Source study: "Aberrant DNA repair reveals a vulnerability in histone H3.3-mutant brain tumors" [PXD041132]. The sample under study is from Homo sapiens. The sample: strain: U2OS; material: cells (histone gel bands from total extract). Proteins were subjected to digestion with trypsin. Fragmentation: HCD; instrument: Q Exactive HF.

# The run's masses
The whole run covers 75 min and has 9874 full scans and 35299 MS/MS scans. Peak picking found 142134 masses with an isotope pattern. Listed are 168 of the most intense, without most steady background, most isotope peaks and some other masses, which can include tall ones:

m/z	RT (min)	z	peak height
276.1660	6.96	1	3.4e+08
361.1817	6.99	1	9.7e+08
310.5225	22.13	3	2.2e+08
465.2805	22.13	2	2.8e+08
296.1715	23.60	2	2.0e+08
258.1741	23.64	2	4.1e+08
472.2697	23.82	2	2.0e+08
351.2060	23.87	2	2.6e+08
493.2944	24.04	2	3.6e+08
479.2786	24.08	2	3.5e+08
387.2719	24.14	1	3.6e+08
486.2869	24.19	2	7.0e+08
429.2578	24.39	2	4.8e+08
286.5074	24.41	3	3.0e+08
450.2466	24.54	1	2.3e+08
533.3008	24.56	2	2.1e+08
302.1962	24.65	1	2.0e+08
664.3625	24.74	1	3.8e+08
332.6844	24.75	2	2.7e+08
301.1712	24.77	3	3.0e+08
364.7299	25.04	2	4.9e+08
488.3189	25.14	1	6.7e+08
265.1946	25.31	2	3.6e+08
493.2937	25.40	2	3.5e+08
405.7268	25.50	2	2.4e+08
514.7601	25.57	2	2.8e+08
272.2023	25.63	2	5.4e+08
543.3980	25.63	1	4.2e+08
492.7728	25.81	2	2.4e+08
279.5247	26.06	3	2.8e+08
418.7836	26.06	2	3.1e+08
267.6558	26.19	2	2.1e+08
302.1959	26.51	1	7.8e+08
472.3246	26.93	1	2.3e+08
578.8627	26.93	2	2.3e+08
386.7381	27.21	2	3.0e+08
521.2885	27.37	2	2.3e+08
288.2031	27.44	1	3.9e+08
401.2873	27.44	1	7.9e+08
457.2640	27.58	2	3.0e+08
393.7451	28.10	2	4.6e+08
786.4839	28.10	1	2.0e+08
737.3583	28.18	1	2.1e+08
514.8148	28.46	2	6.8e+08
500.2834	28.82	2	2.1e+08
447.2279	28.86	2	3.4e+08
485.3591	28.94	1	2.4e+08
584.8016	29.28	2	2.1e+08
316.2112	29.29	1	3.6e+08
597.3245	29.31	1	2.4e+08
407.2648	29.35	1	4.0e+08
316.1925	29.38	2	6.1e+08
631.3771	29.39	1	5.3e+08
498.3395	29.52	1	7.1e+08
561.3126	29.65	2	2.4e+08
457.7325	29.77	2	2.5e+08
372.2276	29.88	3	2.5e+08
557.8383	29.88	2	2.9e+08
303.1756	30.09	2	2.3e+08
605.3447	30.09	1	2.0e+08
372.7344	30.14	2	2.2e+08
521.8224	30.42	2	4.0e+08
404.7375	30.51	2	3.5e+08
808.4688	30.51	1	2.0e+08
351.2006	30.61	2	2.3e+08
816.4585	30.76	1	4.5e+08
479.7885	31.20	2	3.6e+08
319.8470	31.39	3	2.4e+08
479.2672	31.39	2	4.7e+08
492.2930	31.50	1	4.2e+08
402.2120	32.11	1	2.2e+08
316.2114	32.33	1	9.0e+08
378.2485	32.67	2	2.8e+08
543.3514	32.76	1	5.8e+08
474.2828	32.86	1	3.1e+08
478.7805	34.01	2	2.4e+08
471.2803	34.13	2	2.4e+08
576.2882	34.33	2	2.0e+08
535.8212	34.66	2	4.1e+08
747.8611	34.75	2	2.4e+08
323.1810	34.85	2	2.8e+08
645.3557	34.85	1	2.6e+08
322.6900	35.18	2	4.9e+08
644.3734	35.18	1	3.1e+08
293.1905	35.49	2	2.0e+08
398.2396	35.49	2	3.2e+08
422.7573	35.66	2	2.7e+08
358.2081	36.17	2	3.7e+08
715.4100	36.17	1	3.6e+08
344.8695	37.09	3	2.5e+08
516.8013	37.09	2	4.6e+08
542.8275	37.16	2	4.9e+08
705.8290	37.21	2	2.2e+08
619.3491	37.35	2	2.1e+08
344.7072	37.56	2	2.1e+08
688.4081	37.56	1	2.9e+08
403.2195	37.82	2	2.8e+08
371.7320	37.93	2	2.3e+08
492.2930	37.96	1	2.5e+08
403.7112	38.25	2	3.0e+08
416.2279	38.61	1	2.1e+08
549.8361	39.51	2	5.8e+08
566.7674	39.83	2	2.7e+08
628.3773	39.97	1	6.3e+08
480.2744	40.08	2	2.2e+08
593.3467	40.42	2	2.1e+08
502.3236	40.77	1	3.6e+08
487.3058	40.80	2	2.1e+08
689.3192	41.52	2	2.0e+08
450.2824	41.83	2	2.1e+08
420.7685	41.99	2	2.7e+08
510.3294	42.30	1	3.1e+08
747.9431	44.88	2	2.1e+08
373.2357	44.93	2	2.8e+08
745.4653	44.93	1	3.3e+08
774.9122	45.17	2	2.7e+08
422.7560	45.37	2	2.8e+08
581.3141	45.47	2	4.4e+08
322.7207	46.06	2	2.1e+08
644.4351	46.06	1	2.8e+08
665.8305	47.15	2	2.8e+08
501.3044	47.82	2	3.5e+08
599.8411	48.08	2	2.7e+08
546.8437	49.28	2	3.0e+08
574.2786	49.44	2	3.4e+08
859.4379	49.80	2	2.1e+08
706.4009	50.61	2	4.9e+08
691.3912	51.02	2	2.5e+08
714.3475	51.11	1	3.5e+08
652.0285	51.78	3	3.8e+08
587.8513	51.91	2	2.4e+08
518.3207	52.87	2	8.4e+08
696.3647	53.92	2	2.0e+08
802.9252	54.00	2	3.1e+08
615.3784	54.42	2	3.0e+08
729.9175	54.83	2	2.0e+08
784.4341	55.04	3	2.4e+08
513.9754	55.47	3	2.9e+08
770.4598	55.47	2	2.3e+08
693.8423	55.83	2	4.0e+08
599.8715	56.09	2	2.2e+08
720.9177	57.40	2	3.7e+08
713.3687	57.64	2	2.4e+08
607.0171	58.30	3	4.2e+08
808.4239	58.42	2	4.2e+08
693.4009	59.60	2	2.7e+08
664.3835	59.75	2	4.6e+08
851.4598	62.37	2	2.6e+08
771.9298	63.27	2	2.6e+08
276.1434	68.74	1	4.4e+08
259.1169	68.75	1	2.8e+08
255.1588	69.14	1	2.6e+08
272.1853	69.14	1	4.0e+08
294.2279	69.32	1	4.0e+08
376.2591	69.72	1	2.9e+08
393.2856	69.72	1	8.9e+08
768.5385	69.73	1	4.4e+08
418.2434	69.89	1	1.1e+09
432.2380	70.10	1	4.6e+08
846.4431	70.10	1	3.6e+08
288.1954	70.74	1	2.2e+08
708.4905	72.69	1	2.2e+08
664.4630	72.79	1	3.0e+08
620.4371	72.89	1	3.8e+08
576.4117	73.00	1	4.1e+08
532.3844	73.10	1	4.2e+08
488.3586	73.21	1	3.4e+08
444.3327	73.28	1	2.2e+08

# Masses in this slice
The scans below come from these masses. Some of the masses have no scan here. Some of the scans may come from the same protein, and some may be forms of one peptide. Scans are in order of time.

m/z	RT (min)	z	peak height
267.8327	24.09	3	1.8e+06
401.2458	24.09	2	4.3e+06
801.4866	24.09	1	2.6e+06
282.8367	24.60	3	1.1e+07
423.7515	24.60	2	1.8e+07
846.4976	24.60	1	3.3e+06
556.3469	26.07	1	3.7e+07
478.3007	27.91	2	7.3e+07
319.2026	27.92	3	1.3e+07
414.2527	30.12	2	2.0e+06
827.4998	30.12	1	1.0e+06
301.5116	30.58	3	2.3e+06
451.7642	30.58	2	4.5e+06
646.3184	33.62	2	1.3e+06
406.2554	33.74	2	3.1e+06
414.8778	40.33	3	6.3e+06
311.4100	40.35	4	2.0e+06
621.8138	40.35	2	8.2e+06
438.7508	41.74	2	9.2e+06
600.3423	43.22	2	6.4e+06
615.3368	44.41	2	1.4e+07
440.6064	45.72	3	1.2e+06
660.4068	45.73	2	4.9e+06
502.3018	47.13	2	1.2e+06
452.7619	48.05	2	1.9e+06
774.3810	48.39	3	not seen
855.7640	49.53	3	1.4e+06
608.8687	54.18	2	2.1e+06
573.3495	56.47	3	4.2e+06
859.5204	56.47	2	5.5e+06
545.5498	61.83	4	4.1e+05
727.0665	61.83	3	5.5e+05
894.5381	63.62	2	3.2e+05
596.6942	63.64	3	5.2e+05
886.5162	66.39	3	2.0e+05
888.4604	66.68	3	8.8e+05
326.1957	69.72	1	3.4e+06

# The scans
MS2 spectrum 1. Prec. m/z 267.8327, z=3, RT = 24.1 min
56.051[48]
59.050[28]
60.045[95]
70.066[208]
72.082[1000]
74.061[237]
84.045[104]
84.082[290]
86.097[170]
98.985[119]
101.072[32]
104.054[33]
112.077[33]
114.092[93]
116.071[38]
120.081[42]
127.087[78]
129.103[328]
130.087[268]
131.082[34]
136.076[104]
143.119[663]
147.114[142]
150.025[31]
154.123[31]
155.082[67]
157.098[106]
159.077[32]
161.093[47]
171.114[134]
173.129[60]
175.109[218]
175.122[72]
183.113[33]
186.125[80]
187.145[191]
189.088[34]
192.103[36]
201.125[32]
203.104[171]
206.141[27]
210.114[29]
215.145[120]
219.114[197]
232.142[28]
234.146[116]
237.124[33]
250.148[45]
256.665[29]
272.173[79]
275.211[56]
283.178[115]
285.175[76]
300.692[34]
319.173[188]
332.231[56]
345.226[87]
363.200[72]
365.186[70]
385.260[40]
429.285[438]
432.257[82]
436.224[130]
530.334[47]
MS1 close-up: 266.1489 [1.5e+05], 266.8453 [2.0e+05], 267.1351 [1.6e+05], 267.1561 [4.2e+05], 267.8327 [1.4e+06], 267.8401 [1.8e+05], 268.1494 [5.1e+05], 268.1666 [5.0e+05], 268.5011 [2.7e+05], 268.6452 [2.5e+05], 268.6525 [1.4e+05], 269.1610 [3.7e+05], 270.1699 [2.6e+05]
Assignments: 147.114 (y1 +K), 74.061 (y1^2), 275.211 (y2 +K), 332.231 (y3 +G), 429.285 (y4 +P), 215.145 (y4^2), 530.334 (y5 +T), 171.114 (b2 +AV), 129.103 (y1-H2O), 130.087 (y1-NH3), 256.665 (y5-H2O^2), 143.119 (a2), 127.087 (int. PG-CO), 155.082 (int. PG), 173.129 (int. VT-CO), 175.109 (int. TT-CO), 183.113 (int. VT-H2O), 186.125 (int. GK), 201.125 (int. VT), 203.104 (int. TT), 283.178 (int. PGK), 70.066 (imm(P)), 72.082 (imm(V)), 84.082 (imm(K-NH3))
Top candidate: AVTTPGKK
P(correct): 0.99
Could also be: n/a
Source protein: Nucleolin (NCL, P19338)

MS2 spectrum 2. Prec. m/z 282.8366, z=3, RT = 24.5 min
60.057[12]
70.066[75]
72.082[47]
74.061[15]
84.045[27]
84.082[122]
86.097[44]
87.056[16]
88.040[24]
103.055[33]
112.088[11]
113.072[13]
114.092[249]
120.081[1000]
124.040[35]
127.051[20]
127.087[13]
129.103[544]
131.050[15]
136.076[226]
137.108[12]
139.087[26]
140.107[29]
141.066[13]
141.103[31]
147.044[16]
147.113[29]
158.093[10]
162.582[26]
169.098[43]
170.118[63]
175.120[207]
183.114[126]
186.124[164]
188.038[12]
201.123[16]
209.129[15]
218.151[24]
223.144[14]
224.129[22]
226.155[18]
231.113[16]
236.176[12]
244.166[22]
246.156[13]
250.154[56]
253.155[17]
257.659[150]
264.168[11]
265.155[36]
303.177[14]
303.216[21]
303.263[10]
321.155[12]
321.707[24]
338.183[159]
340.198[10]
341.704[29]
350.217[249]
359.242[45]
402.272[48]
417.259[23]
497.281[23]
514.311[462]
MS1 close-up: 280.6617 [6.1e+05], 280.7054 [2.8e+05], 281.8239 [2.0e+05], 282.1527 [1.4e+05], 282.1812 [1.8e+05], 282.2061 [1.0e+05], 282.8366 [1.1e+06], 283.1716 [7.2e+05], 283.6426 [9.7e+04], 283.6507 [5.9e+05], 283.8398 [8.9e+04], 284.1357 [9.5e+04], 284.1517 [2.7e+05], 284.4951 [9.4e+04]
Assignments: 175.120 (y1 +R), 303.216 (y2 +K), 417.259 (y3 +N), 514.311 (y4 +P), 257.659 (y4^2), 321.707 (y5^2 +K), 350.217 (y6^2 +G), 158.093 (y1-NH3), 497.281 (y4-NH3), 341.704 (y6-NH3^2), 186.124 (int. GK), 226.155 (int. KP), 340.198 (int. KPN), 70.066 (imm(P)), 84.082 (imm(K-NH3)), 87.056 (imm(N)), 112.088 (imm(R-NH3)), 120.081 (imm(F))
Top candidate: FGKPNKR
P(correct): 0.99
Could also be: n/a
Source protein: Hepatoma-derived growth factor (HDGF, P51858) (or a close relative)

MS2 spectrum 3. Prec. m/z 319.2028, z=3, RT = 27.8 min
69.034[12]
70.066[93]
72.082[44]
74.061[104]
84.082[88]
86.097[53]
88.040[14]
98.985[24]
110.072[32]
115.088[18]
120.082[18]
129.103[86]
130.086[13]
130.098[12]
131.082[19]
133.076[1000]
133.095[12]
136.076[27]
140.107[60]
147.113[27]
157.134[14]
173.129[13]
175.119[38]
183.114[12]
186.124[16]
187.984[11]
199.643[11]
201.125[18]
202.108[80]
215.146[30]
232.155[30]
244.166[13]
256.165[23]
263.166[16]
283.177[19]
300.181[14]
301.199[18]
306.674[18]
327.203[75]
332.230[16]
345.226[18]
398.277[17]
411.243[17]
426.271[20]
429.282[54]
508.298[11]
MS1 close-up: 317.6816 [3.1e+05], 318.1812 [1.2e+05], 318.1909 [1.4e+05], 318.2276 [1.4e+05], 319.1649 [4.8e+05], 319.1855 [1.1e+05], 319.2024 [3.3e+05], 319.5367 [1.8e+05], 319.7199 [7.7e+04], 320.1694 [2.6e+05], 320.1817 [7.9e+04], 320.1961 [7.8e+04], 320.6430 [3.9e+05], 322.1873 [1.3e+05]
Assignments: 147.113 (y1 +K), 74.061 (y1^2), 332.230 (y3 +GK), 429.282 (y4 +P), 215.146 (y4^2), 256.165 (b2 +K(prop)A), 327.203 (b3 +A), 426.271 (b4 +V), 129.103 (y1-H2O), 130.086 (y1-NH3), 157.134 (a1), 398.277 (a4), 283.177 (int. PGK), 70.066 (imm(P)), 72.082 (imm(V)), 84.082 (imm(K-NH3))
Top candidate: K(prop)AAVTPGKK
P(correct): 0.90
Could also be: n/a
Source protein: Nucleolin (NCL, P19338)

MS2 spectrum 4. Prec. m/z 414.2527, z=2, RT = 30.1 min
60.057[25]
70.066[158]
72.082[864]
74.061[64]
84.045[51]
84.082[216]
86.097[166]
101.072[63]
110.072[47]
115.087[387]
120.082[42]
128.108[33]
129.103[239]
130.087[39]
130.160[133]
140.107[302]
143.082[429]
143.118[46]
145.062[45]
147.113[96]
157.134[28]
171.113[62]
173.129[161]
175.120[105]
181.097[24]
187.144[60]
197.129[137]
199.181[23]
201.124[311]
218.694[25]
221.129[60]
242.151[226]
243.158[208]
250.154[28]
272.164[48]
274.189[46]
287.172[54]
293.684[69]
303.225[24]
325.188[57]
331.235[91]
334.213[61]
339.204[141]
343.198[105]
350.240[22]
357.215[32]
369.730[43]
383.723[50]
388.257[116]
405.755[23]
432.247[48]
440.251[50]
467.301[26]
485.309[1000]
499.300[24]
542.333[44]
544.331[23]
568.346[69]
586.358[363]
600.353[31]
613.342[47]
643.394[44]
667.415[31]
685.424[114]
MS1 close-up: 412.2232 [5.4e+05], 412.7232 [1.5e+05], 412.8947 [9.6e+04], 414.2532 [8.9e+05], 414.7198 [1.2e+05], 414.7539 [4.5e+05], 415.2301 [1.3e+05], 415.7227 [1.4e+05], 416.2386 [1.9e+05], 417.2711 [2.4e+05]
Assignments: 147.113 (y1 +K), 331.235 (y2 +K(prop)), 388.257 (y3 +G), 485.309 (y4 +P), 243.158 (y4^2), 586.358 (y5 +T), 293.684 (y5^2), 685.424 (y6 +V), 143.082 (b2 +AA), 242.151 (b3 +V), 343.198 (b4 +T), 440.251 (b5 +P), 129.103 (y1-H2O), 130.087 (y1-NH3), 467.301 (y4-H2O), 568.346 (y5-H2O), 667.415 (y6-H2O), 334.213 (y6-H2O^2), 369.730 (y7-H2O^2), 325.188 (b4-H2O), 115.087 (a2), 143.118 (int. AV-CO), 171.113 (int. AV), 173.129 (int. VT-CO), 201.124 (int. VT), 339.204 (int. PGK(prop)), 70.066 (imm(P)), 72.082 (imm(V)), 74.061 (imm(T)), 84.082 (imm(K-NH3))
Top candidate: AAVTPGK(prop)K
P(correct): 0.90
Could also be: n/a
Source protein: Nucleolin (NCL, P19338)

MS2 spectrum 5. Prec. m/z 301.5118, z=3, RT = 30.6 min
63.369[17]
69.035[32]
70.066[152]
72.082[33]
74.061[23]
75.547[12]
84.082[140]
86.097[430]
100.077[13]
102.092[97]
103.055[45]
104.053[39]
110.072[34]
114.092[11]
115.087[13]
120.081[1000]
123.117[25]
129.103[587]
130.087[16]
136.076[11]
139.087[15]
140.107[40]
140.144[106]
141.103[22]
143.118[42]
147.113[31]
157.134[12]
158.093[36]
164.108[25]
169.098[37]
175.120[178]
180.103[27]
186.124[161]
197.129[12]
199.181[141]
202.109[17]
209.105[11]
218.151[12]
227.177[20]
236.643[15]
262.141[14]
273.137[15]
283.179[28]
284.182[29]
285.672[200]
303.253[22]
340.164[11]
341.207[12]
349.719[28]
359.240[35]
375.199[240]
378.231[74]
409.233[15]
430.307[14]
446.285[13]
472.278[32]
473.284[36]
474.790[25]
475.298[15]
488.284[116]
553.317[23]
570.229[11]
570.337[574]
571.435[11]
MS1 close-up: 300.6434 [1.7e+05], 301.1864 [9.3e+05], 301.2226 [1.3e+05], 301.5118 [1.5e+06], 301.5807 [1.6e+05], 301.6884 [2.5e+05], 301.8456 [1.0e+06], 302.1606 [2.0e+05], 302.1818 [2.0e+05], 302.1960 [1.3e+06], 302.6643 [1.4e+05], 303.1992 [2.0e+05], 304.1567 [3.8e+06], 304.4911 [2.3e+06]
Against scan 2, the neutral mass is about 56.03 Da heavier. The peaks in common include that scan's y1. Moved by the same mass, divided by the ion's charge: scan 2's y2 to 359.240, y3 to 473.284, y4 to 570.337, y4^2 to 285.672, y5^2 to 349.719.
Assignments: 175.120 (y1 +R), 359.240 (y2 +K(prop)), 473.284 (y3 +N), 570.337 (y4 +P), 285.672 (y4^2), 349.719 (y5^2 +K), 378.231 (y6^2 +G), 158.093 (y1-NH3), 341.207 (y5-NH3^2), 186.124 (int. GK), 283.179 (int. GKP), 70.066 (imm(P)), 84.082 (imm(K-NH3)), 120.081 (imm(F))
Top candidate: FGKPNK(prop)R
P(correct): 0.90
Could also be: n/a
Source protein: Hepatoma-derived growth factor (HDGF, P51858) (or a close relative)

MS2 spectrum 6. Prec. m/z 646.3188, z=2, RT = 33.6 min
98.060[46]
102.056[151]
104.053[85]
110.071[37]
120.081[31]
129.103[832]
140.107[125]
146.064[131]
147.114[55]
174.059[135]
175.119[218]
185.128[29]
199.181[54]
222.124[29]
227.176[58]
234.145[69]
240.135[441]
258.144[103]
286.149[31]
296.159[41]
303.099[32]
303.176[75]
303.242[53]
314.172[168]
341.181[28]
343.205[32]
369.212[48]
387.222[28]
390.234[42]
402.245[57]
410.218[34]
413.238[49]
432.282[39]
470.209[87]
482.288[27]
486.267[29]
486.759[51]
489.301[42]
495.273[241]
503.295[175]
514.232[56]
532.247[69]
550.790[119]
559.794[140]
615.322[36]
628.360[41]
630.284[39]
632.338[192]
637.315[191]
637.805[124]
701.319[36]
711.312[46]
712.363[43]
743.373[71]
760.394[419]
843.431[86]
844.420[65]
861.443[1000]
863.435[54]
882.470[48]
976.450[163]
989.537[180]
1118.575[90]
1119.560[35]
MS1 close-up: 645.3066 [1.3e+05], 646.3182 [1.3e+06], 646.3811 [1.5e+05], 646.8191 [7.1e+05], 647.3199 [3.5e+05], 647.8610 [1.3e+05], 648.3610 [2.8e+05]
Assignments: 175.119 (y1 +R), 303.176 (y2 +Q), 402.245 (y3 +V), 503.295 (y4 +T), 632.338 (y5 +E), 760.394 (y6 +Q), 861.443 (y7 +T), 989.537 (y8 +K), 495.273 (y8^2), 1118.575 (y9 +E), 559.794 (y9^2), 174.059 (b1 +(ac)-M), 303.099 (b2 +E), 532.247 (b4 +KT), 286.149 (y2-NH3), 486.267 (y4-NH3), 743.373 (y6-NH3), 843.431 (y7-H2O), 844.420 (y7-NH3), 486.759 (y8-NH3^2), 550.790 (y9-H2O^2), 514.232 (b4-H2O), 146.064 (a1), 637.315 (prec-H2O^2), 637.805 (prec-NH3^2), 240.135 (int. EK-H2O), 258.144 (int. EK), 102.056 (imm(E)), 104.053 (imm(M))
Top candidate: (ac)-MEKTQETVQR
P(correct): 0.99
Could also be: n/a
Source protein: Geranylgeranyl pyrophosphate synthase (GGPS1, O95749)

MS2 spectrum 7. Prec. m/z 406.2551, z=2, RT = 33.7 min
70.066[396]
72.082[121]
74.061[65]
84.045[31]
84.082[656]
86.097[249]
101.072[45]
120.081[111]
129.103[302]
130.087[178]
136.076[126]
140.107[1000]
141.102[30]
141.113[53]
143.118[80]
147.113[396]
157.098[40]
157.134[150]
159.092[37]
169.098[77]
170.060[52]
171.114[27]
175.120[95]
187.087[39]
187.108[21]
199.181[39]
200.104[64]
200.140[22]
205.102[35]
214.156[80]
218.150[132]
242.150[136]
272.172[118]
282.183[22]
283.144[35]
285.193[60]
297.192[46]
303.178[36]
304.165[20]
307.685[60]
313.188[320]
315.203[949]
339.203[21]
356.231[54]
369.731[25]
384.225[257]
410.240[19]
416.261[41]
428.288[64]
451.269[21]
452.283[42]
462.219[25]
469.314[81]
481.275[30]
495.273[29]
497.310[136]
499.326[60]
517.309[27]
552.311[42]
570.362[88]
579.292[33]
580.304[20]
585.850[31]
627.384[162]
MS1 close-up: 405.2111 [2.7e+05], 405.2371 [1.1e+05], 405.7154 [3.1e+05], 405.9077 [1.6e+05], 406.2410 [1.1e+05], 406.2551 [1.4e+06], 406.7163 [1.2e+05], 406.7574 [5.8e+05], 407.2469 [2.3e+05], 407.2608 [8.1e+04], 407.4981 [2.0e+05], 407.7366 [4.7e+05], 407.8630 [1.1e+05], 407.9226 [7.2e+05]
Assignments: 147.113 (y1 +K), 218.150 (y2 +A), 315.203 (y3 +P), 428.288 (y4 +I), 499.326 (y5 +A), 570.362 (y6 +A), 627.384 (y7 +G), 242.150 (b2 +K(prop)G), 313.188 (b3 +A), 384.225 (b4 +A), 497.310 (b5 +I), 129.103 (y1-H2O), 130.087 (y1-NH3), 200.140 (y2-H2O), 297.192 (y3-H2O), 157.134 (a1), 214.156 (a2), 285.193 (a3), 356.231 (a4), 469.314 (a5), 141.102 (int. PA-CO), 169.098 (int. PA), 200.104 (int. GAA), 282.183 (int. AIP), 70.066 (imm(P)), 84.082 (imm(K-NH3)), 86.097 (imm(L/I))
Top candidate: K(prop)GAAIPAK
P(correct): 0.75
Could also be: (prop)-KGAAIPAK - 0.10
Source protein: Nucleolin (NCL, P19338)

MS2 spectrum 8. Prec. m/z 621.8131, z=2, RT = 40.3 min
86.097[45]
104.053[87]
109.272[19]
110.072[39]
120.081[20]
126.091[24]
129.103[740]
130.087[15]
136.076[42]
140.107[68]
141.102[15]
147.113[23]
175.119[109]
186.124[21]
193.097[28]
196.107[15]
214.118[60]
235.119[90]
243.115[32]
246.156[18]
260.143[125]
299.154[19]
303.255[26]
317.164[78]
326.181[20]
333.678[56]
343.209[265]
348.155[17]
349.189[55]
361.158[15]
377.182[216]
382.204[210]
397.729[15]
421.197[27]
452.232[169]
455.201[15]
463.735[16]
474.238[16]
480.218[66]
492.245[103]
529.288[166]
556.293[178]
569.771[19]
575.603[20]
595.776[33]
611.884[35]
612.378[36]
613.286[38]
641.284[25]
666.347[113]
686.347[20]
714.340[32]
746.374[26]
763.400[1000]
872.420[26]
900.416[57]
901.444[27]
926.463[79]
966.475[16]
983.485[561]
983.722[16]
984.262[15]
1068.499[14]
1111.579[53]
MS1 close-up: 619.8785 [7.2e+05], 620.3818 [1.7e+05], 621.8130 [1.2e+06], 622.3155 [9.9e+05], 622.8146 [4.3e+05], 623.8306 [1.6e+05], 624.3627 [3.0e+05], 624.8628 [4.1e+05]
Assignments: 175.119 (y1 +R), 246.156 (y2 +A), 343.209 (y3 +P), 529.288 (y4 +W), 666.347 (y5 +H), 333.678 (y5^2), 763.400 (y6 +P), 382.204 (y6^2), 926.463 (y7 +Y), 463.735 (y7^2), 983.485 (y8 +G), 492.245 (y8^2), 1111.579 (y9 +K), 556.293 (y9^2), 260.143 (b2 +MK), 317.164 (b3 +G), 714.340 (b6 +YPH), 900.416 (b7 +W), 1068.499 (b9 +PA), 326.181 (y3-NH3), 746.374 (y6-NH3), 243.115 (b2-NH3), 299.154 (b3-H2O), 686.347 (a6), 872.420 (a7), 186.124 (int. KG), 235.119 (int. PH), 349.189 (int. KGY), 421.197 (int. PHW), 455.201 (int. GYPH), 104.053 (imm(M)), 110.072 (imm(H)), 136.076 (imm(Y))
Top candidate: MKGYPHWPAR
P(correct): 0.99
Could also be: n/a
Source protein: Hepatoma-derived growth factor (HDGF, P51858) (or a close relative)

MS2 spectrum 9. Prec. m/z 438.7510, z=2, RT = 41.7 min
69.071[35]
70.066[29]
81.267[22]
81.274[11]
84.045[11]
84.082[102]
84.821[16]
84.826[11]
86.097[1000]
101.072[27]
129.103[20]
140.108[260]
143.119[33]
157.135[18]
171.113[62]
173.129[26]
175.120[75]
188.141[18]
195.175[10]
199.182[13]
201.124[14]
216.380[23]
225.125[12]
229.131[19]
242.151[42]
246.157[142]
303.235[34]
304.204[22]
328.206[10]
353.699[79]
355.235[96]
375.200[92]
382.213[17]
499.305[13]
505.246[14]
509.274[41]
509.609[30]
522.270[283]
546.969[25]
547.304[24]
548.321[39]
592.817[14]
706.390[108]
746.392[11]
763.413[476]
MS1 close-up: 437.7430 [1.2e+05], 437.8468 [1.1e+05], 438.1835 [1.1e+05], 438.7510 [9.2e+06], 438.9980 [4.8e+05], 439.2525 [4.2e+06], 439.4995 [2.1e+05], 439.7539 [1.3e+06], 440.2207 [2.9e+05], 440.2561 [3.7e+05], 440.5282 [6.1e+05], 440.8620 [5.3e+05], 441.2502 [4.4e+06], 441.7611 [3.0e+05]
Assignments: 175.120 (y1 +R), 246.157 (y2 +A), 522.270 (y4 +EF), 763.413 (y6 +QL), 382.213 (y6^2), 242.151 (b2 +LQ), 355.235 (b3 +L), 229.131 (y2-NH3), 505.246 (y4-NH3), 746.392 (y6-NH3), 225.125 (b2-NH3), 84.045 (imm(E-H2O)), 86.097 (imm(L/I)), 101.072 (imm(Q))
Top candidate: LQLEFAR
P(correct): 0.55
Could also be: n/a
Source protein: Alpha-actinin-3 (ACTN3, Q08043), if the peptide is right

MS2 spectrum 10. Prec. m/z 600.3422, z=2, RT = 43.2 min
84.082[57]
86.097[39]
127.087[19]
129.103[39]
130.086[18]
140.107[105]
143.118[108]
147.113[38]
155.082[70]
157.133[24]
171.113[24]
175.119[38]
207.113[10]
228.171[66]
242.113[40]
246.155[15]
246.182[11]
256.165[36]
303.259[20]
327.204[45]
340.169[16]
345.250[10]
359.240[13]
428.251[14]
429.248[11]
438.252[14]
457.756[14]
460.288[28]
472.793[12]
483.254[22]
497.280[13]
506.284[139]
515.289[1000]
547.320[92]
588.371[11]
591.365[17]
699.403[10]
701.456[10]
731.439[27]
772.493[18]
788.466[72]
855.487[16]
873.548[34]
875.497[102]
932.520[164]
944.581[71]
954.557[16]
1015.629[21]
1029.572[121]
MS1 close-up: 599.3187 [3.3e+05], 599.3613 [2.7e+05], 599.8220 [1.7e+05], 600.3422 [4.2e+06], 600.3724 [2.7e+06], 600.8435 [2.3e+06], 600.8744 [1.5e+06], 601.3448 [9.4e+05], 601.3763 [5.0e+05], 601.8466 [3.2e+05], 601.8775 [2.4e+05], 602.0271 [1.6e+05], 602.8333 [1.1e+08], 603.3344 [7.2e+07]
Assignments: 175.119 (y1 +R), 246.155 (y2 +A), 359.240 (y3 +L), 460.288 (y4 +T), 547.320 (y5 +S), 731.439 (y6 +K(prop)), 788.466 (y7 +G), 875.497 (y8 +S), 438.252 (y8^2), 932.520 (y9 +G), 1029.572 (y10 +P), 515.289 (y10^2), 171.113 (b2 +GL), 429.248 (y8-H2O^2), 457.756 (y9-H2O^2), 506.284 (y10-H2O^2), 143.118 (a2), 127.087 (int. PG-CO), 155.082 (int. PG), 242.113 (int. PGS), 483.254 (int. PGSGK(prop)), 86.097 (imm(L/I))
Top candidate: GLPGSGK(prop)STLAR
P(correct): 0.90
Could also be: n/a
Source protein: 2',3'-cyclic-nucleotide 3'-phosphodiesterase (CNP, P09543)

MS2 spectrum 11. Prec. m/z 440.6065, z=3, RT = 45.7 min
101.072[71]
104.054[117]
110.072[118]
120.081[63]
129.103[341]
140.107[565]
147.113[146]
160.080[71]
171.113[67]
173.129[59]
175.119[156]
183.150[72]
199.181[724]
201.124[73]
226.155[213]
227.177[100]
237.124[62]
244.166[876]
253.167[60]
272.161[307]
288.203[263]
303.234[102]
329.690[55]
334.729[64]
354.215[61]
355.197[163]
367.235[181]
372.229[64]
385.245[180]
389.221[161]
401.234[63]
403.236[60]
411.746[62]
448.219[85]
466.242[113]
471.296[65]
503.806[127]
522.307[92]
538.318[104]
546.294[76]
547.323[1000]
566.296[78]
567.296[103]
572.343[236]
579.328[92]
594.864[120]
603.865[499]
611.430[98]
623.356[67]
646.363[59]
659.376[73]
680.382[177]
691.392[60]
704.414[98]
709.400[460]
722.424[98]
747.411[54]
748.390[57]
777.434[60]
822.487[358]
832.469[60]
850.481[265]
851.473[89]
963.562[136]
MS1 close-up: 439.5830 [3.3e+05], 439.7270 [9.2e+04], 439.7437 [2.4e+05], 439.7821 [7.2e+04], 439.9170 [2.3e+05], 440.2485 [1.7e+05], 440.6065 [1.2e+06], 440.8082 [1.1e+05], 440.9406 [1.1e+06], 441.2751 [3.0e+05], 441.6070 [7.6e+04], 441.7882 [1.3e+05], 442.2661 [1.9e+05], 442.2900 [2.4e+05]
Assignments: 147.113 (y1 +K), 244.166 (y2 +P), 372.229 (y3 +Q), 471.296 (y4 +V), 572.343 (y5 +T), 709.400 (y6 +H), 822.487 (y7 +L), 411.746 (y7^2), 503.806 (y8^2 +K(prop)), 547.323 (y9^2 +S), 603.865 (y10^2 +L), 227.177 (b2 +IL), 129.103 (y1-H2O), 226.155 (y2-H2O), 354.215 (y3-H2O), 691.392 (y6-H2O), 403.236 (y7-NH3^2), 538.318 (y9-H2O^2), 594.864 (y10-H2O^2), 199.181 (a2), 173.129 (int. LS-CO), 201.124 (int. LS), 272.161 (int. SK(prop)), 367.235 (int. LSK(prop)-H2O), 385.245 (int. LSK(prop)), 466.242 (int. HTVQ), 522.307 (int. SK(prop)LH), 101.072 (imm(Q)), 110.072 (imm(H))
Top candidate: ILSK(prop)LHTVQPK
P(correct): 0.90
Could also be: n/a
Source protein: 26S proteasome non-ATPase regulatory subunit 4 (PSMD4, P55036) (or a close relative)

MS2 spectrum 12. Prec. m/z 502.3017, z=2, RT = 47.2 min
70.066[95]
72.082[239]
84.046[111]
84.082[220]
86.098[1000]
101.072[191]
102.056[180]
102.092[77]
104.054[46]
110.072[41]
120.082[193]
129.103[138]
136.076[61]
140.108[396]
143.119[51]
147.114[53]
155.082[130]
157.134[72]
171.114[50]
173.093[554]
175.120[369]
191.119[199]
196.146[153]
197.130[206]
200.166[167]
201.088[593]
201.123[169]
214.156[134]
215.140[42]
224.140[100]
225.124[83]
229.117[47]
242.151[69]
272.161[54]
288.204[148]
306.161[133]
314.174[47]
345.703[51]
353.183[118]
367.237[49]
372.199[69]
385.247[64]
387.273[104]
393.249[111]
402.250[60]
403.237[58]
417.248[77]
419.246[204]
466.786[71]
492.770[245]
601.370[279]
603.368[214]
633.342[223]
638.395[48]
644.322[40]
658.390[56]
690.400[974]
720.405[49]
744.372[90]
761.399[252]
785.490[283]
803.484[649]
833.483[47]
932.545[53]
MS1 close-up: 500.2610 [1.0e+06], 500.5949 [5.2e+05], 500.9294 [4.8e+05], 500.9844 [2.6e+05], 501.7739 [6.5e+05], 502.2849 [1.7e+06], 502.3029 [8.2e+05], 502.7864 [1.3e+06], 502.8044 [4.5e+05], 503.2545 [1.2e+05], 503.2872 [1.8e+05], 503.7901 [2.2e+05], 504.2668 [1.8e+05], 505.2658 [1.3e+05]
Assignments: 175.120 (y1 +R), 288.204 (y2 +L), 417.248 (y3 +E), 601.370 (y4 +K(prop)), 785.490 (y5 +K(prop)), 393.249 (y5^2), 466.786 (y6^2 +F), 403.237 (b3 +AFK(prop)), 191.119 (a2), 84.046 (imm(E-H2O)), 86.098 (imm(L/I)), 102.056 (imm(E)), 120.082 (imm(F))
Top candidate: AFK(prop)K(prop)ELR
P(correct): 0.90
Could also be: n/a
Source protein: 2',3'-cyclic-nucleotide 3'-phosphodiesterase (CNP, P09543)

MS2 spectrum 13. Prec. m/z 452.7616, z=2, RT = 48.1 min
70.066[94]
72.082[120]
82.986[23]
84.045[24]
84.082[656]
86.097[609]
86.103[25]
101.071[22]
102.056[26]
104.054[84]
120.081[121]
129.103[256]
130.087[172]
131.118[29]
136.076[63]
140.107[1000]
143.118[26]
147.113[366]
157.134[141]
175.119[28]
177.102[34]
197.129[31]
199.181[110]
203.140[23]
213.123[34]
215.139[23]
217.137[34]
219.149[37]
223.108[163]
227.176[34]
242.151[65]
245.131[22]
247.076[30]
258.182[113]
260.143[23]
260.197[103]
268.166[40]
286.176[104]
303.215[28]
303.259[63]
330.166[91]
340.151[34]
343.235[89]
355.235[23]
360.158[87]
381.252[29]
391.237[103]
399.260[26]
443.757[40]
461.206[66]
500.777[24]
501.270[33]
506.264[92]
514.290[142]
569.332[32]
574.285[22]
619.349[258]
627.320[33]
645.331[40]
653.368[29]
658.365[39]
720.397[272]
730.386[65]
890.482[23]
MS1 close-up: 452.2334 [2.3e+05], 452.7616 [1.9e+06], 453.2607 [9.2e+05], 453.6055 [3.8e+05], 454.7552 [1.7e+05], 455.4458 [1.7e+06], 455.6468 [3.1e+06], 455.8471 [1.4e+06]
Assignments: 147.113 (y1 +K), 260.197 (y2 +I), 391.237 (y3 +M), 506.264 (y4 +D), 619.349 (y5 +L), 720.397 (y6 +T), 286.176 (b2 +K(prop)T), 399.260 (b3 +L), 514.290 (b4 +D), 645.331 (b5 +M), 129.103 (y1-H2O), 130.087 (y1-NH3), 268.166 (b2-H2O), 381.252 (b3-H2O), 627.320 (b5-H2O), 157.134 (a1), 258.182 (a2), 443.757 (prec-H2O^2), 197.129 (int. TL-H2O), 215.139 (int. TL), 217.137 (int. MI-CO), 245.131 (int. MI), 247.076 (int. DM), 330.166 (int. TLD), 360.158 (int. LDM), 461.206 (int. TLDM), 84.082 (imm(K-NH3)), 86.097 (imm(L/I)), 104.054 (imm(M))
Top candidate: K(prop)TLDMIK
P(correct): 0.75
Could also be: (prop)-KTLDMIK - 0.15
Source protein: Endoplasmin (HSP90B1, P14625) (or a close relative)

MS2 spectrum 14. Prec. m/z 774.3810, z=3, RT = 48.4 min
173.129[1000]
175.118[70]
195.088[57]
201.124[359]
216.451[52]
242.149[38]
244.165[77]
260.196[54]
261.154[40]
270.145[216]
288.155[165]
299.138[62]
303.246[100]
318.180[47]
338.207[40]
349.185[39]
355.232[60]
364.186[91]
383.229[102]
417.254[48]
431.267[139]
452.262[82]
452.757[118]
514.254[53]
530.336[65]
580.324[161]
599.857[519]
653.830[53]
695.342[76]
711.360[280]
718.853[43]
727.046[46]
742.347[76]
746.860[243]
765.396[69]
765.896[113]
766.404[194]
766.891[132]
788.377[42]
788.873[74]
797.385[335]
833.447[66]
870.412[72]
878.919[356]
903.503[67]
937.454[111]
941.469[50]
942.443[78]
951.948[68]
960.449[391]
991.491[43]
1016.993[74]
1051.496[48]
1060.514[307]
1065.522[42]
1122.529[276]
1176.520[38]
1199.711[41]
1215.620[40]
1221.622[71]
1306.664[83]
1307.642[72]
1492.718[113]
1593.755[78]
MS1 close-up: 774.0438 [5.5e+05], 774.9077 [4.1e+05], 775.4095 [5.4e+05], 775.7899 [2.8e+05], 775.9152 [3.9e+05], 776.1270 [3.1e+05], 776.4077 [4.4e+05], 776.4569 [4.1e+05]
Assignments: 261.154 (y3 +GGK), 417.254 (y4 +R), 580.324 (y5 +Y), 695.342 (y6 +D), 937.454 (y8 +NQ), 1065.522 (y9 +Q), 1122.529 (y10 +G), 1306.664 (y11 +K(prop)), 653.830 (y11^2), 1492.718 (y13 +GE), 746.860 (y13^2), 1593.755 (y14 +T), 797.385 (y14^2), 878.919 (y15^2 +Y), 960.449 (y16^2 +Y), 1016.993 (y17^2 +L), 1060.514 (y18^2 +S), 201.124 (b2 +SI), 288.155 (b3 +S), 788.377 (y14-H2O^2), 788.873 (y14-NH3^2), 870.412 (y15-NH3^2), 951.948 (y16-NH3^2), 1051.496 (y18-H2O^2), 270.145 (b3-H2O), 383.229 (b4-H2O), 173.129 (a2), 242.149 (int. K(prop)G), 364.186 (int. SLY)
Top candidate: SISLYYTGEK(prop)GQNQDYRGGK selected as M+1
P(correct): 0.90
Could also be: n/a
Source protein: Nucleolin (NCL, P19338)

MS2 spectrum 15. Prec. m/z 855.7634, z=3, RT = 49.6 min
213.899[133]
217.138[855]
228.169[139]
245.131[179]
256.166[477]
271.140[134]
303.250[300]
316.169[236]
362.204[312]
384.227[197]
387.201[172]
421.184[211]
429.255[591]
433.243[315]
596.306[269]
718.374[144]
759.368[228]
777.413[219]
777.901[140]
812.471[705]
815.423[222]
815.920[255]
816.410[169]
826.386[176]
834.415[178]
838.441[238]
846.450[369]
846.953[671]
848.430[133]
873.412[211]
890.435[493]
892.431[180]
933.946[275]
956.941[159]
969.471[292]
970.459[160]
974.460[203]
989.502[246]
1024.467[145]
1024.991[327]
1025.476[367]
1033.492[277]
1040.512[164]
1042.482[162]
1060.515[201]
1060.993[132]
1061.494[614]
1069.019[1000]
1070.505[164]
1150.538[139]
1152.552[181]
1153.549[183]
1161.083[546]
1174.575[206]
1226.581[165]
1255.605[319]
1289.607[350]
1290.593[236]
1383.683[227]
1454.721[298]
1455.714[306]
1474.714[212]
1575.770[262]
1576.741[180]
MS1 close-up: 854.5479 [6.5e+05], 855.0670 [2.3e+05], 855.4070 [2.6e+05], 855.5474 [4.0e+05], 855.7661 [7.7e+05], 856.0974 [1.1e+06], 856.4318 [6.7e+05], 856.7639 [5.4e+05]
Assignments: 362.204 (y3 +SQK), 433.243 (y4 +A), 596.306 (y5 +Y), 759.368 (y6 +Y), 873.412 (y7 +N), 974.460 (y8 +T), 1061.494 (y9 +S), 1174.575 (y10 +I), 1289.607 (y11 +D), 1474.714 (y13 +GK), 1575.770 (y14 +T), 933.946 (y16^2 +YQ), 969.471 (y17^2 +A), 1033.492 (y18^2 +Q), 1069.019 (y19^2 +A), 1161.083 (y20^2 +K(prop)), 1226.581 (y21^2 +M), 245.131 (b2 +IM), 429.255 (b3 +K(prop)), 1024.991 (y18-NH3^2), 1060.515 (y19-NH3^2), 1152.552 (y20-NH3^2), 217.138 (a2), 228.169 (int. K(prop)A-CO), 256.166 (int. K(prop)A), 271.140 (int. AQA), 316.169 (int. MK(prop)), 384.227 (int. K(prop)AQ)
Top candidate: IMK(prop)AQAYQTGKDISTNYYASQK
P(correct): 0.90
Could also be: n/a
Source protein: Endoplasmin (HSP90B1, P14625)

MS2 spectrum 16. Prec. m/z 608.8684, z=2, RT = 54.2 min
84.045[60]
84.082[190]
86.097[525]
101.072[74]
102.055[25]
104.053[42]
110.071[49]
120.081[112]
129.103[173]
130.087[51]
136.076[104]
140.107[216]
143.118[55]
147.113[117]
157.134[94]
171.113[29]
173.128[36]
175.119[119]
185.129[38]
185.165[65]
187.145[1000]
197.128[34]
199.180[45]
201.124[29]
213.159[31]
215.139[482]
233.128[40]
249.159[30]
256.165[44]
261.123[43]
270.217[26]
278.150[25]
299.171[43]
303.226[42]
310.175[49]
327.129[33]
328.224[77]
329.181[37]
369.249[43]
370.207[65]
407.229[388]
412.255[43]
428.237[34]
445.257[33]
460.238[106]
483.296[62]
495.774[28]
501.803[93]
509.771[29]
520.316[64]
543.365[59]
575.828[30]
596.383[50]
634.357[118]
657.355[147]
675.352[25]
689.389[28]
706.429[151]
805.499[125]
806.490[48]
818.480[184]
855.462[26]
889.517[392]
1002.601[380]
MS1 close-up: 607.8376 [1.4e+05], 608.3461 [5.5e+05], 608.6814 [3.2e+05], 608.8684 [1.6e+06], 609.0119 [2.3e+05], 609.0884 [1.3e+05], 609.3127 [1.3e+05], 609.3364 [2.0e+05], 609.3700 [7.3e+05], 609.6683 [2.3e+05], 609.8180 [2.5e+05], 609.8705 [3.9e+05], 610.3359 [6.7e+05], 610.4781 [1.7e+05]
Assignments: 147.113 (y1 +K), 310.175 (y2 +Y), 407.229 (y3 +P), 520.316 (y4 +L), 634.357 (y5 +N), 818.480 (y6 +K(prop)), 889.517 (y7 +A), 445.257 (y7^2), 1002.601 (y8 +L), 501.803 (y8^2), 215.139 (b2 +TL), 328.224 (b3 +L), 129.103 (y1-H2O), 130.087 (y1-NH3), 197.128 (b2-H2O), 187.145 (a2), 157.134 (int. LA-CO), 185.129 (int. LA), 233.128 (int. PY-CO), 256.165 (int. AK(prop)), 261.123 (int. PY), 299.171 (int. K(prop)N), 369.249 (int. LAK(prop)), 370.207 (int. AK(prop)N), 412.255 (int. K(prop)NL), 483.296 (int. LAK(prop)N), 84.082 (imm(K-NH3)), 86.097 (imm(L/I)), 136.076 (imm(Y))
Top candidate: TLLAK(prop)NLPYK
P(correct): 0.90
Could also be: n/a
Source protein: Nucleolin (NCL, P19338)

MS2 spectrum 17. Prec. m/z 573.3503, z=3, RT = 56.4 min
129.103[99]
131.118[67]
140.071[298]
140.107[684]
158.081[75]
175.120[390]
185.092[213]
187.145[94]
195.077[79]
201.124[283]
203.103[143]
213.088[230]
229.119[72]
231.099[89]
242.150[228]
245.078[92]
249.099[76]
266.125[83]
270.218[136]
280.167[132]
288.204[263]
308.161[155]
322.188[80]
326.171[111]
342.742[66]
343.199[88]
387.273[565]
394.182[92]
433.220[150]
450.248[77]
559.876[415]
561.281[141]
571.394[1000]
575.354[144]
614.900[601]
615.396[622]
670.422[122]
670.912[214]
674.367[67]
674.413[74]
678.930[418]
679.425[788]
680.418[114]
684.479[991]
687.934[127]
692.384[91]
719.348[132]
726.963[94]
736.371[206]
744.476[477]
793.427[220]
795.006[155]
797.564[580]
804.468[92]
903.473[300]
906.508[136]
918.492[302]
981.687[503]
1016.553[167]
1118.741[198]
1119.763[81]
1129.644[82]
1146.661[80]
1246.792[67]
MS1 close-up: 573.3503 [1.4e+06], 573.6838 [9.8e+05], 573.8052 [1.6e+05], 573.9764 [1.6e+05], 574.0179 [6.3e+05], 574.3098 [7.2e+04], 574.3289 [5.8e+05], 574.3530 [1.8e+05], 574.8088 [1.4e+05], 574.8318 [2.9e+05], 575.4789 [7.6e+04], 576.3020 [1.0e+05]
Assignments: 175.120 (y1 +R), 288.204 (y2 +I), 387.273 (y3 +V), 571.394 (y4 +K(prop)), 684.479 (y5 +L), 342.742 (y5^2), 797.564 (y6 +L), 981.687 (y7 +K(prop)), 1118.741 (y8 +H), 559.876 (y8^2), 687.934 (y10^2 +QQ), 744.476 (y11^2 +L), 795.006 (y12^2 +T), 231.099 (b2 +ET), 615.396 (y9-NH3^2), 679.425 (y10-NH3^2), 213.088 (b2-H2O), 326.171 (b3-H2O), 719.348 (b6-H2O), 903.473 (b7-H2O), 1016.553 (b8-H2O), 1129.644 (b9-H2O), 203.103 (a2), 242.150 (int. LQ), 266.125 (int. QH), 322.188 (int. HK(prop)), 343.199 (int. TLQ), 394.182 (int. QQH), 450.248 (int. QHK(prop))
Top candidate: ETLQQHK(prop)LLK(prop)VIR
P(correct): 0.90
Could also be: n/a
Source protein: Endoplasmin (HSP90B1, P14625) (or a close relative)

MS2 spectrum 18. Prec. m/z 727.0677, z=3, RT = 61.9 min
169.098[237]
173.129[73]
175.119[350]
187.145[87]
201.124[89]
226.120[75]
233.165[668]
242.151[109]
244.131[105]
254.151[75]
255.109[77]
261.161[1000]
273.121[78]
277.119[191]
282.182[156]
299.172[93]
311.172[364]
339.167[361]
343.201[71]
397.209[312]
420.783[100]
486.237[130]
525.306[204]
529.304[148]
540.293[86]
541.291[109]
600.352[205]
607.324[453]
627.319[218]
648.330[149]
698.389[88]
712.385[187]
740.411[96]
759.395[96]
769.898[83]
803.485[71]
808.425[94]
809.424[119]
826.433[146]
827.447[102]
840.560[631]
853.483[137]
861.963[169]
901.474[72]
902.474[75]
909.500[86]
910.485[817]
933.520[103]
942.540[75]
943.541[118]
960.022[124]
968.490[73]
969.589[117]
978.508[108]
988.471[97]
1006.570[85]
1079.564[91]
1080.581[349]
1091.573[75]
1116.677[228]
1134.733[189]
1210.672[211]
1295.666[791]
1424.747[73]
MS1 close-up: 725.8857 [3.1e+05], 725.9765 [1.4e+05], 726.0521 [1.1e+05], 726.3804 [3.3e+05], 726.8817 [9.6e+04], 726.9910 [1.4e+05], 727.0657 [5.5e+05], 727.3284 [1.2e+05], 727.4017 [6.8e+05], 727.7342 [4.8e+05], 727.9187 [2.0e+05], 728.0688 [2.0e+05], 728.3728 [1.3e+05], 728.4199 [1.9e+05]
Assignments: 175.119 (y1 +R), 540.293 (y4 +HLD), 627.319 (y5 +S), 740.411 (y6 +L), 853.483 (y7 +L), 1295.666 (y11), 648.330 (y11^2), 712.385 (y12^2 +K), 769.898 (y13^2 +D), 826.433 (y14^2 +L), 861.963 (y15^2 +A), 910.485 (y16^2 +P), 607.324 (y16^3), 960.022 (y17^2 +V), 261.161 (b2 +LF), 273.121 (y2-NH3), 901.474 (y16-H2O^2), 233.165 (a2), 169.098 (int. PA), 173.129 (int. LS-CO), 201.124 (int. LS), 244.131 (int. DK), 282.182 (int. PAL), 397.209 (int. PALD), 525.306 (int. PALDK)
Top candidate: LFVPALDKPETDLLSHLDR
P(correct): 0.90
Could also be: n/a
Source protein: Dual specificity protein phosphatase 12 (DUSP12, Q9UNI6)

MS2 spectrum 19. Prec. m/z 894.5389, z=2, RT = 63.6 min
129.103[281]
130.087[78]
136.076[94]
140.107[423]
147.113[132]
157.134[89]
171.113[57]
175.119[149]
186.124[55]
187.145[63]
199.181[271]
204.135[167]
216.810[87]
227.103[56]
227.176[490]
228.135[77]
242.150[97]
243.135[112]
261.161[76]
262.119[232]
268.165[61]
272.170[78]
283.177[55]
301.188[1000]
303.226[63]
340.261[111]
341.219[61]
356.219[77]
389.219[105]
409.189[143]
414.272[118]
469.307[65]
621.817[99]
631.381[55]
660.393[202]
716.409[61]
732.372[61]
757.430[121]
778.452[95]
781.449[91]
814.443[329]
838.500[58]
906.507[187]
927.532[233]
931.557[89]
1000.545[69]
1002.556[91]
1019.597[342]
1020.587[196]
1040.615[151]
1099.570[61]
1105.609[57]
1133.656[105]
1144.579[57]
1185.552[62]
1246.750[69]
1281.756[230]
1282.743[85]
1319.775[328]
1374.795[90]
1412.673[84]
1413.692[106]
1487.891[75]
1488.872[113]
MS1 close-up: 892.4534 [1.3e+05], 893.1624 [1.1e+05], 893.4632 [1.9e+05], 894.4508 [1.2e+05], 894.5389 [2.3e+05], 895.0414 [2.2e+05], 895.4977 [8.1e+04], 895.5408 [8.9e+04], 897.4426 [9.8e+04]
Assignments: 147.113 (y1 +K), 204.135 (y2 +G), 301.188 (y3 +P), 414.272 (y4 +L), 931.557 (y8), 1319.775 (y11 +PYK), 660.393 (y11^2), 781.449 (y13^2 +LE), 227.176 (b2 +IL), 340.261 (b3 +L), 469.307 (b4 +E), 1020.587 (b8), 1133.656 (b9 +L), 1246.750 (b10 +L), 1374.795 (b11 +Q), 1487.891 (b12 +L), 129.103 (y1-H2O), 130.087 (y1-NH3), 186.124 (y2-H2O), 283.177 (y3-H2O), 716.409 (y12-NH3^2), 1002.556 (b8-H2O), 199.181 (a2), 227.103 (int. EP), 242.150 (int. LQ), 243.135 (int. LE), 268.165 (int. LPG), 356.219 (int. LLE), 389.219 (int. PYK), 778.452 (int. PYKYLL), 136.076 (imm(Y))
Top candidate: ILLEPYKYLLQLPGK
P(correct): 0.99
Could also be: n/a
Source protein: Geranylgeranyl pyrophosphate synthase (GGPS1, O95749)

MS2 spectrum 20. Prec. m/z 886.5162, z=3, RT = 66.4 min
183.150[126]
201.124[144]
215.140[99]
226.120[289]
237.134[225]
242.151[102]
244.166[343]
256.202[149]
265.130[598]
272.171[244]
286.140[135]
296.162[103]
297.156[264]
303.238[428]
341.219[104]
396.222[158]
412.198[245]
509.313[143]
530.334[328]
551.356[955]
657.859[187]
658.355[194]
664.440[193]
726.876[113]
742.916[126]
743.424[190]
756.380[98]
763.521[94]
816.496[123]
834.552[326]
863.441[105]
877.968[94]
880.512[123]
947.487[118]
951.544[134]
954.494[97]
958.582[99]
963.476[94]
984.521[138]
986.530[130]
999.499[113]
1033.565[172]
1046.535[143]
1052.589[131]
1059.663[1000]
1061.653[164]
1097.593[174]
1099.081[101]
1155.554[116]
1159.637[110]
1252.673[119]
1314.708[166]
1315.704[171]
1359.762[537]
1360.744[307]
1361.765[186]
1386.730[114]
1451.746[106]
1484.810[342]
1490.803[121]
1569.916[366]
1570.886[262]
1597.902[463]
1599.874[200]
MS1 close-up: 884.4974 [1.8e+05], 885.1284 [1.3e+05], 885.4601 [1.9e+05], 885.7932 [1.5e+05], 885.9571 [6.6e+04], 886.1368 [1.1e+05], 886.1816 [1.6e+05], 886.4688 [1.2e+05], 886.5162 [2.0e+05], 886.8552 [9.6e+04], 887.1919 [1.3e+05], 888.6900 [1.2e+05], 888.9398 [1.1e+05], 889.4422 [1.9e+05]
Assignments: 244.166 (y2 +PK), 551.356 (y5 +PPL), 664.440 (y6 +L), 763.521 (y7 +V), 834.552 (y8 +A), 1059.663 (y10 +PQ), 530.334 (y10^2), 201.124 (b2 +SL), 1314.708 (b11), 657.859 (b11^2), 1484.810 (b13 +LG), 742.916 (b13^2), 1597.902 (b14 +I), 286.140 (int. DLG), 297.156 (int. PQA), 396.222 (int. GIPQ), 509.313 (int. PQAVL), 658.355 (b11^2 M+1), 743.424 (b13^2 M+1), 1315.704 (b11 M+1)
Top candidate: SLK(prop)RPLEATFDLGIPQAVLPPLPK selected as M+1
P(correct): 0.40
Could also be: n/a
Source protein: Muscleblind-like protein 1 (MBNL1, Q9NR56), if the peptide is right

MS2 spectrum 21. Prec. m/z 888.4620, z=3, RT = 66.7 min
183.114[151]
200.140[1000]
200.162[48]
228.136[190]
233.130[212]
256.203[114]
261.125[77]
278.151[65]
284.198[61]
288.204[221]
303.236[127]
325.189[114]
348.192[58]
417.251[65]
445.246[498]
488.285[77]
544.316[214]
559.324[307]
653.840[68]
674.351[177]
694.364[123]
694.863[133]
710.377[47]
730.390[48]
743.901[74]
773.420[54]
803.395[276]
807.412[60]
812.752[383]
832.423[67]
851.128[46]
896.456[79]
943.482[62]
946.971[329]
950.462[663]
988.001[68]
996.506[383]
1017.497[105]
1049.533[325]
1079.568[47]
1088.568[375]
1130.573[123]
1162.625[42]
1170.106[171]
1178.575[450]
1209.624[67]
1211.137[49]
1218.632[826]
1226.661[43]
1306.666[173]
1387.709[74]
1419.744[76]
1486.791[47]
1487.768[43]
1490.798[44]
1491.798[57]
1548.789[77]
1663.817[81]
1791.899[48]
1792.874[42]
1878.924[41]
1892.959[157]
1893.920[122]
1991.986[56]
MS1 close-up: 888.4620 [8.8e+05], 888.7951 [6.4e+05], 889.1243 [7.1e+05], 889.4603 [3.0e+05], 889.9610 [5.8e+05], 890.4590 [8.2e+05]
Assignments: 288.204 (y2 +IR), 417.251 (y3 +E), 488.285 (y4 +A), 559.324 (y5 +A), 674.351 (y6 +D), 803.395 (y7 +E), 950.462 (y8 +F), 1049.533 (y9 +V), 1178.575 (y10 +E), 1306.666 (y11 +K), 653.840 (y11^2), 1419.744 (y12 +L), 710.377 (y12^2), 1548.789 (y13 +E), 1663.817 (y14 +D), 832.423 (y14^2), 1791.899 (y15 +Q), 896.456 (y15^2), 1892.959 (y16 +T), 946.971 (y16^2), 1991.986 (y17 +V), 996.506 (y17^2), 1088.568 (y18^2 +K(prop)), 1170.106 (y19^2 +Y), 1218.632 (y20^2 +P), 812.752 (y20^3), 228.136 (b2 +NL), 325.189 (b3 +P), 988.001 (y17-NH3^2), 1079.568 (y18-H2O^2), 1209.624 (y20-H2O^2), 200.140 (a2), 233.130 (int. PY-CO), 256.203 (int. K(prop)V-CO), 261.125 (int. PY), 284.198 (int. K(prop)V), 348.192 (int. YK(prop)), 445.246 (int. PYK(prop)), 544.316 (int. PYK(prop)V), 773.420 (int. PYK(prop)VTQ)
Top candidate: NLPYK(prop)VTQDELKEVFEDAAEIR
P(correct): 0.90
Could also be: n/a
Source protein: Nucleolin (NCL, P19338)

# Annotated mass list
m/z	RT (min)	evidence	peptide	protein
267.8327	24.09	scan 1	AVTTPGKK	NCL
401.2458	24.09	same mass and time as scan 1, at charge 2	AVTTPGKK	NCL
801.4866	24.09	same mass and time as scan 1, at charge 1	AVTTPGKK	NCL
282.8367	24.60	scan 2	FGKPNKR	HDGF (or a close relative)
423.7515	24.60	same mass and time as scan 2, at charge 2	FGKPNKR	HDGF (or a close relative)
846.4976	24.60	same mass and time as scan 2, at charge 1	FGKPNKR	HDGF (or a close relative)
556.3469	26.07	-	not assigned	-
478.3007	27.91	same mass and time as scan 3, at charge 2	K(prop)AAVTPGKK	NCL
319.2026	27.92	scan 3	K(prop)AAVTPGKK	NCL
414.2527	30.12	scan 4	AAVTPGK(prop)K	NCL
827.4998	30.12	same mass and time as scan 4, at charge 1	AAVTPGK(prop)K	NCL
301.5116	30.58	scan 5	FGKPNK(prop)R	HDGF (or a close relative)
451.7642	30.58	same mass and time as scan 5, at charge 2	FGKPNK(prop)R	HDGF (or a close relative)
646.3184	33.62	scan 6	(ac)-MEKTQETVQR	GGPS1
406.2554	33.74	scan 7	K(prop)GAAIPAK (site uncertain)	NCL
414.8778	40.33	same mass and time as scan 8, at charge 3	MKGYPHWPAR	HDGF (or a close relative)
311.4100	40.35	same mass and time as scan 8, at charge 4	MKGYPHWPAR	HDGF (or a close relative)
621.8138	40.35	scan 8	MKGYPHWPAR	HDGF (or a close relative)
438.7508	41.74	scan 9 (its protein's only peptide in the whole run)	LQLEFAR (uncertain)	ACTN3, if the peptide is right (rests on one peptide)
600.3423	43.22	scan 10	GLPGSGK(prop)STLAR	CNP
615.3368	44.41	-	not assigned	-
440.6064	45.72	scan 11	ILSK(prop)LHTVQPK	PSMD4 (or a close relative)
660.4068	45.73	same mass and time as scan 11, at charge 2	ILSK(prop)LHTVQPK	PSMD4 (or a close relative)
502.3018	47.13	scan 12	AFK(prop)K(prop)ELR	CNP
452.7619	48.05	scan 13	K(prop)TLDMIK (site uncertain)	HSP90B1 (or a close relative)
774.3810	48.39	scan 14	SISLYYTGEK(prop)GQNQDYRGGK selected as M+1	NCL
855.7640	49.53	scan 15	IMK(prop)AQAYQTGKDISTNYYASQK	HSP90B1
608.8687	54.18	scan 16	TLLAK(prop)NLPYK	NCL
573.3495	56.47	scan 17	ETLQQHK(prop)LLK(prop)VIR	HSP90B1 (or a close relative)
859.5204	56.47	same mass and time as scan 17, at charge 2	ETLQQHK(prop)LLK(prop)VIR	HSP90B1 (or a close relative)
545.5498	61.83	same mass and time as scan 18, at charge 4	LFVPALDKPETDLLSHLDR	DUSP12
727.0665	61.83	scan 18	LFVPALDKPETDLLSHLDR	DUSP12
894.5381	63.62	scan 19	ILLEPYKYLLQLPGK	GGPS1
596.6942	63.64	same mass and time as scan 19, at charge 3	ILLEPYKYLLQLPGK	GGPS1
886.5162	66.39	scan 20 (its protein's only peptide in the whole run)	SLK(prop)RPLEATFDLGIPQAVLPPLPK selected as M+1 (only a guess)	MBNL1, if the peptide is right (rests on one peptide)
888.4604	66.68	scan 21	NLPYK(prop)VTQDELKEVFEDAAEIR	NCL
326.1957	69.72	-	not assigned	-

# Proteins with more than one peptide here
- Scans 1, 3, 4, 7, 14, 16 and 21: 7 peptides of Nucleolin (NCL, P19338). These scans cover residues 80-88, 103-110, 125-132, 394-420 and 458-477 of its 710 residues.
- Scans 2, 5 and 8: 2 peptides of Hepatoma-derived growth factor (HDGF, P51858). These scans cover residues 20-29 and 73-79 of its 240 residues. Each could also come from a close relative.
- Scans 6 and 19: 2 peptides of Geranylgeranyl pyrophosphate synthase (GGPS1, O95749). These scans cover residues 1-25 of its 300 residues.
- Scans 10 and 12: 2 peptides of 2',3'-cyclic-nucleotide 3'-phosphodiesterase (CNP, P09543). These scans cover residues 57-68 and 218-224 of its 421 residues.
- Scans 13, 15 and 17: 3 peptides of Endoplasmin (HSP90B1, P14625). These scans cover residues 449-461, 467-473 and 661-682 of its 803 residues. 2 of the peptides could also come from a close relative.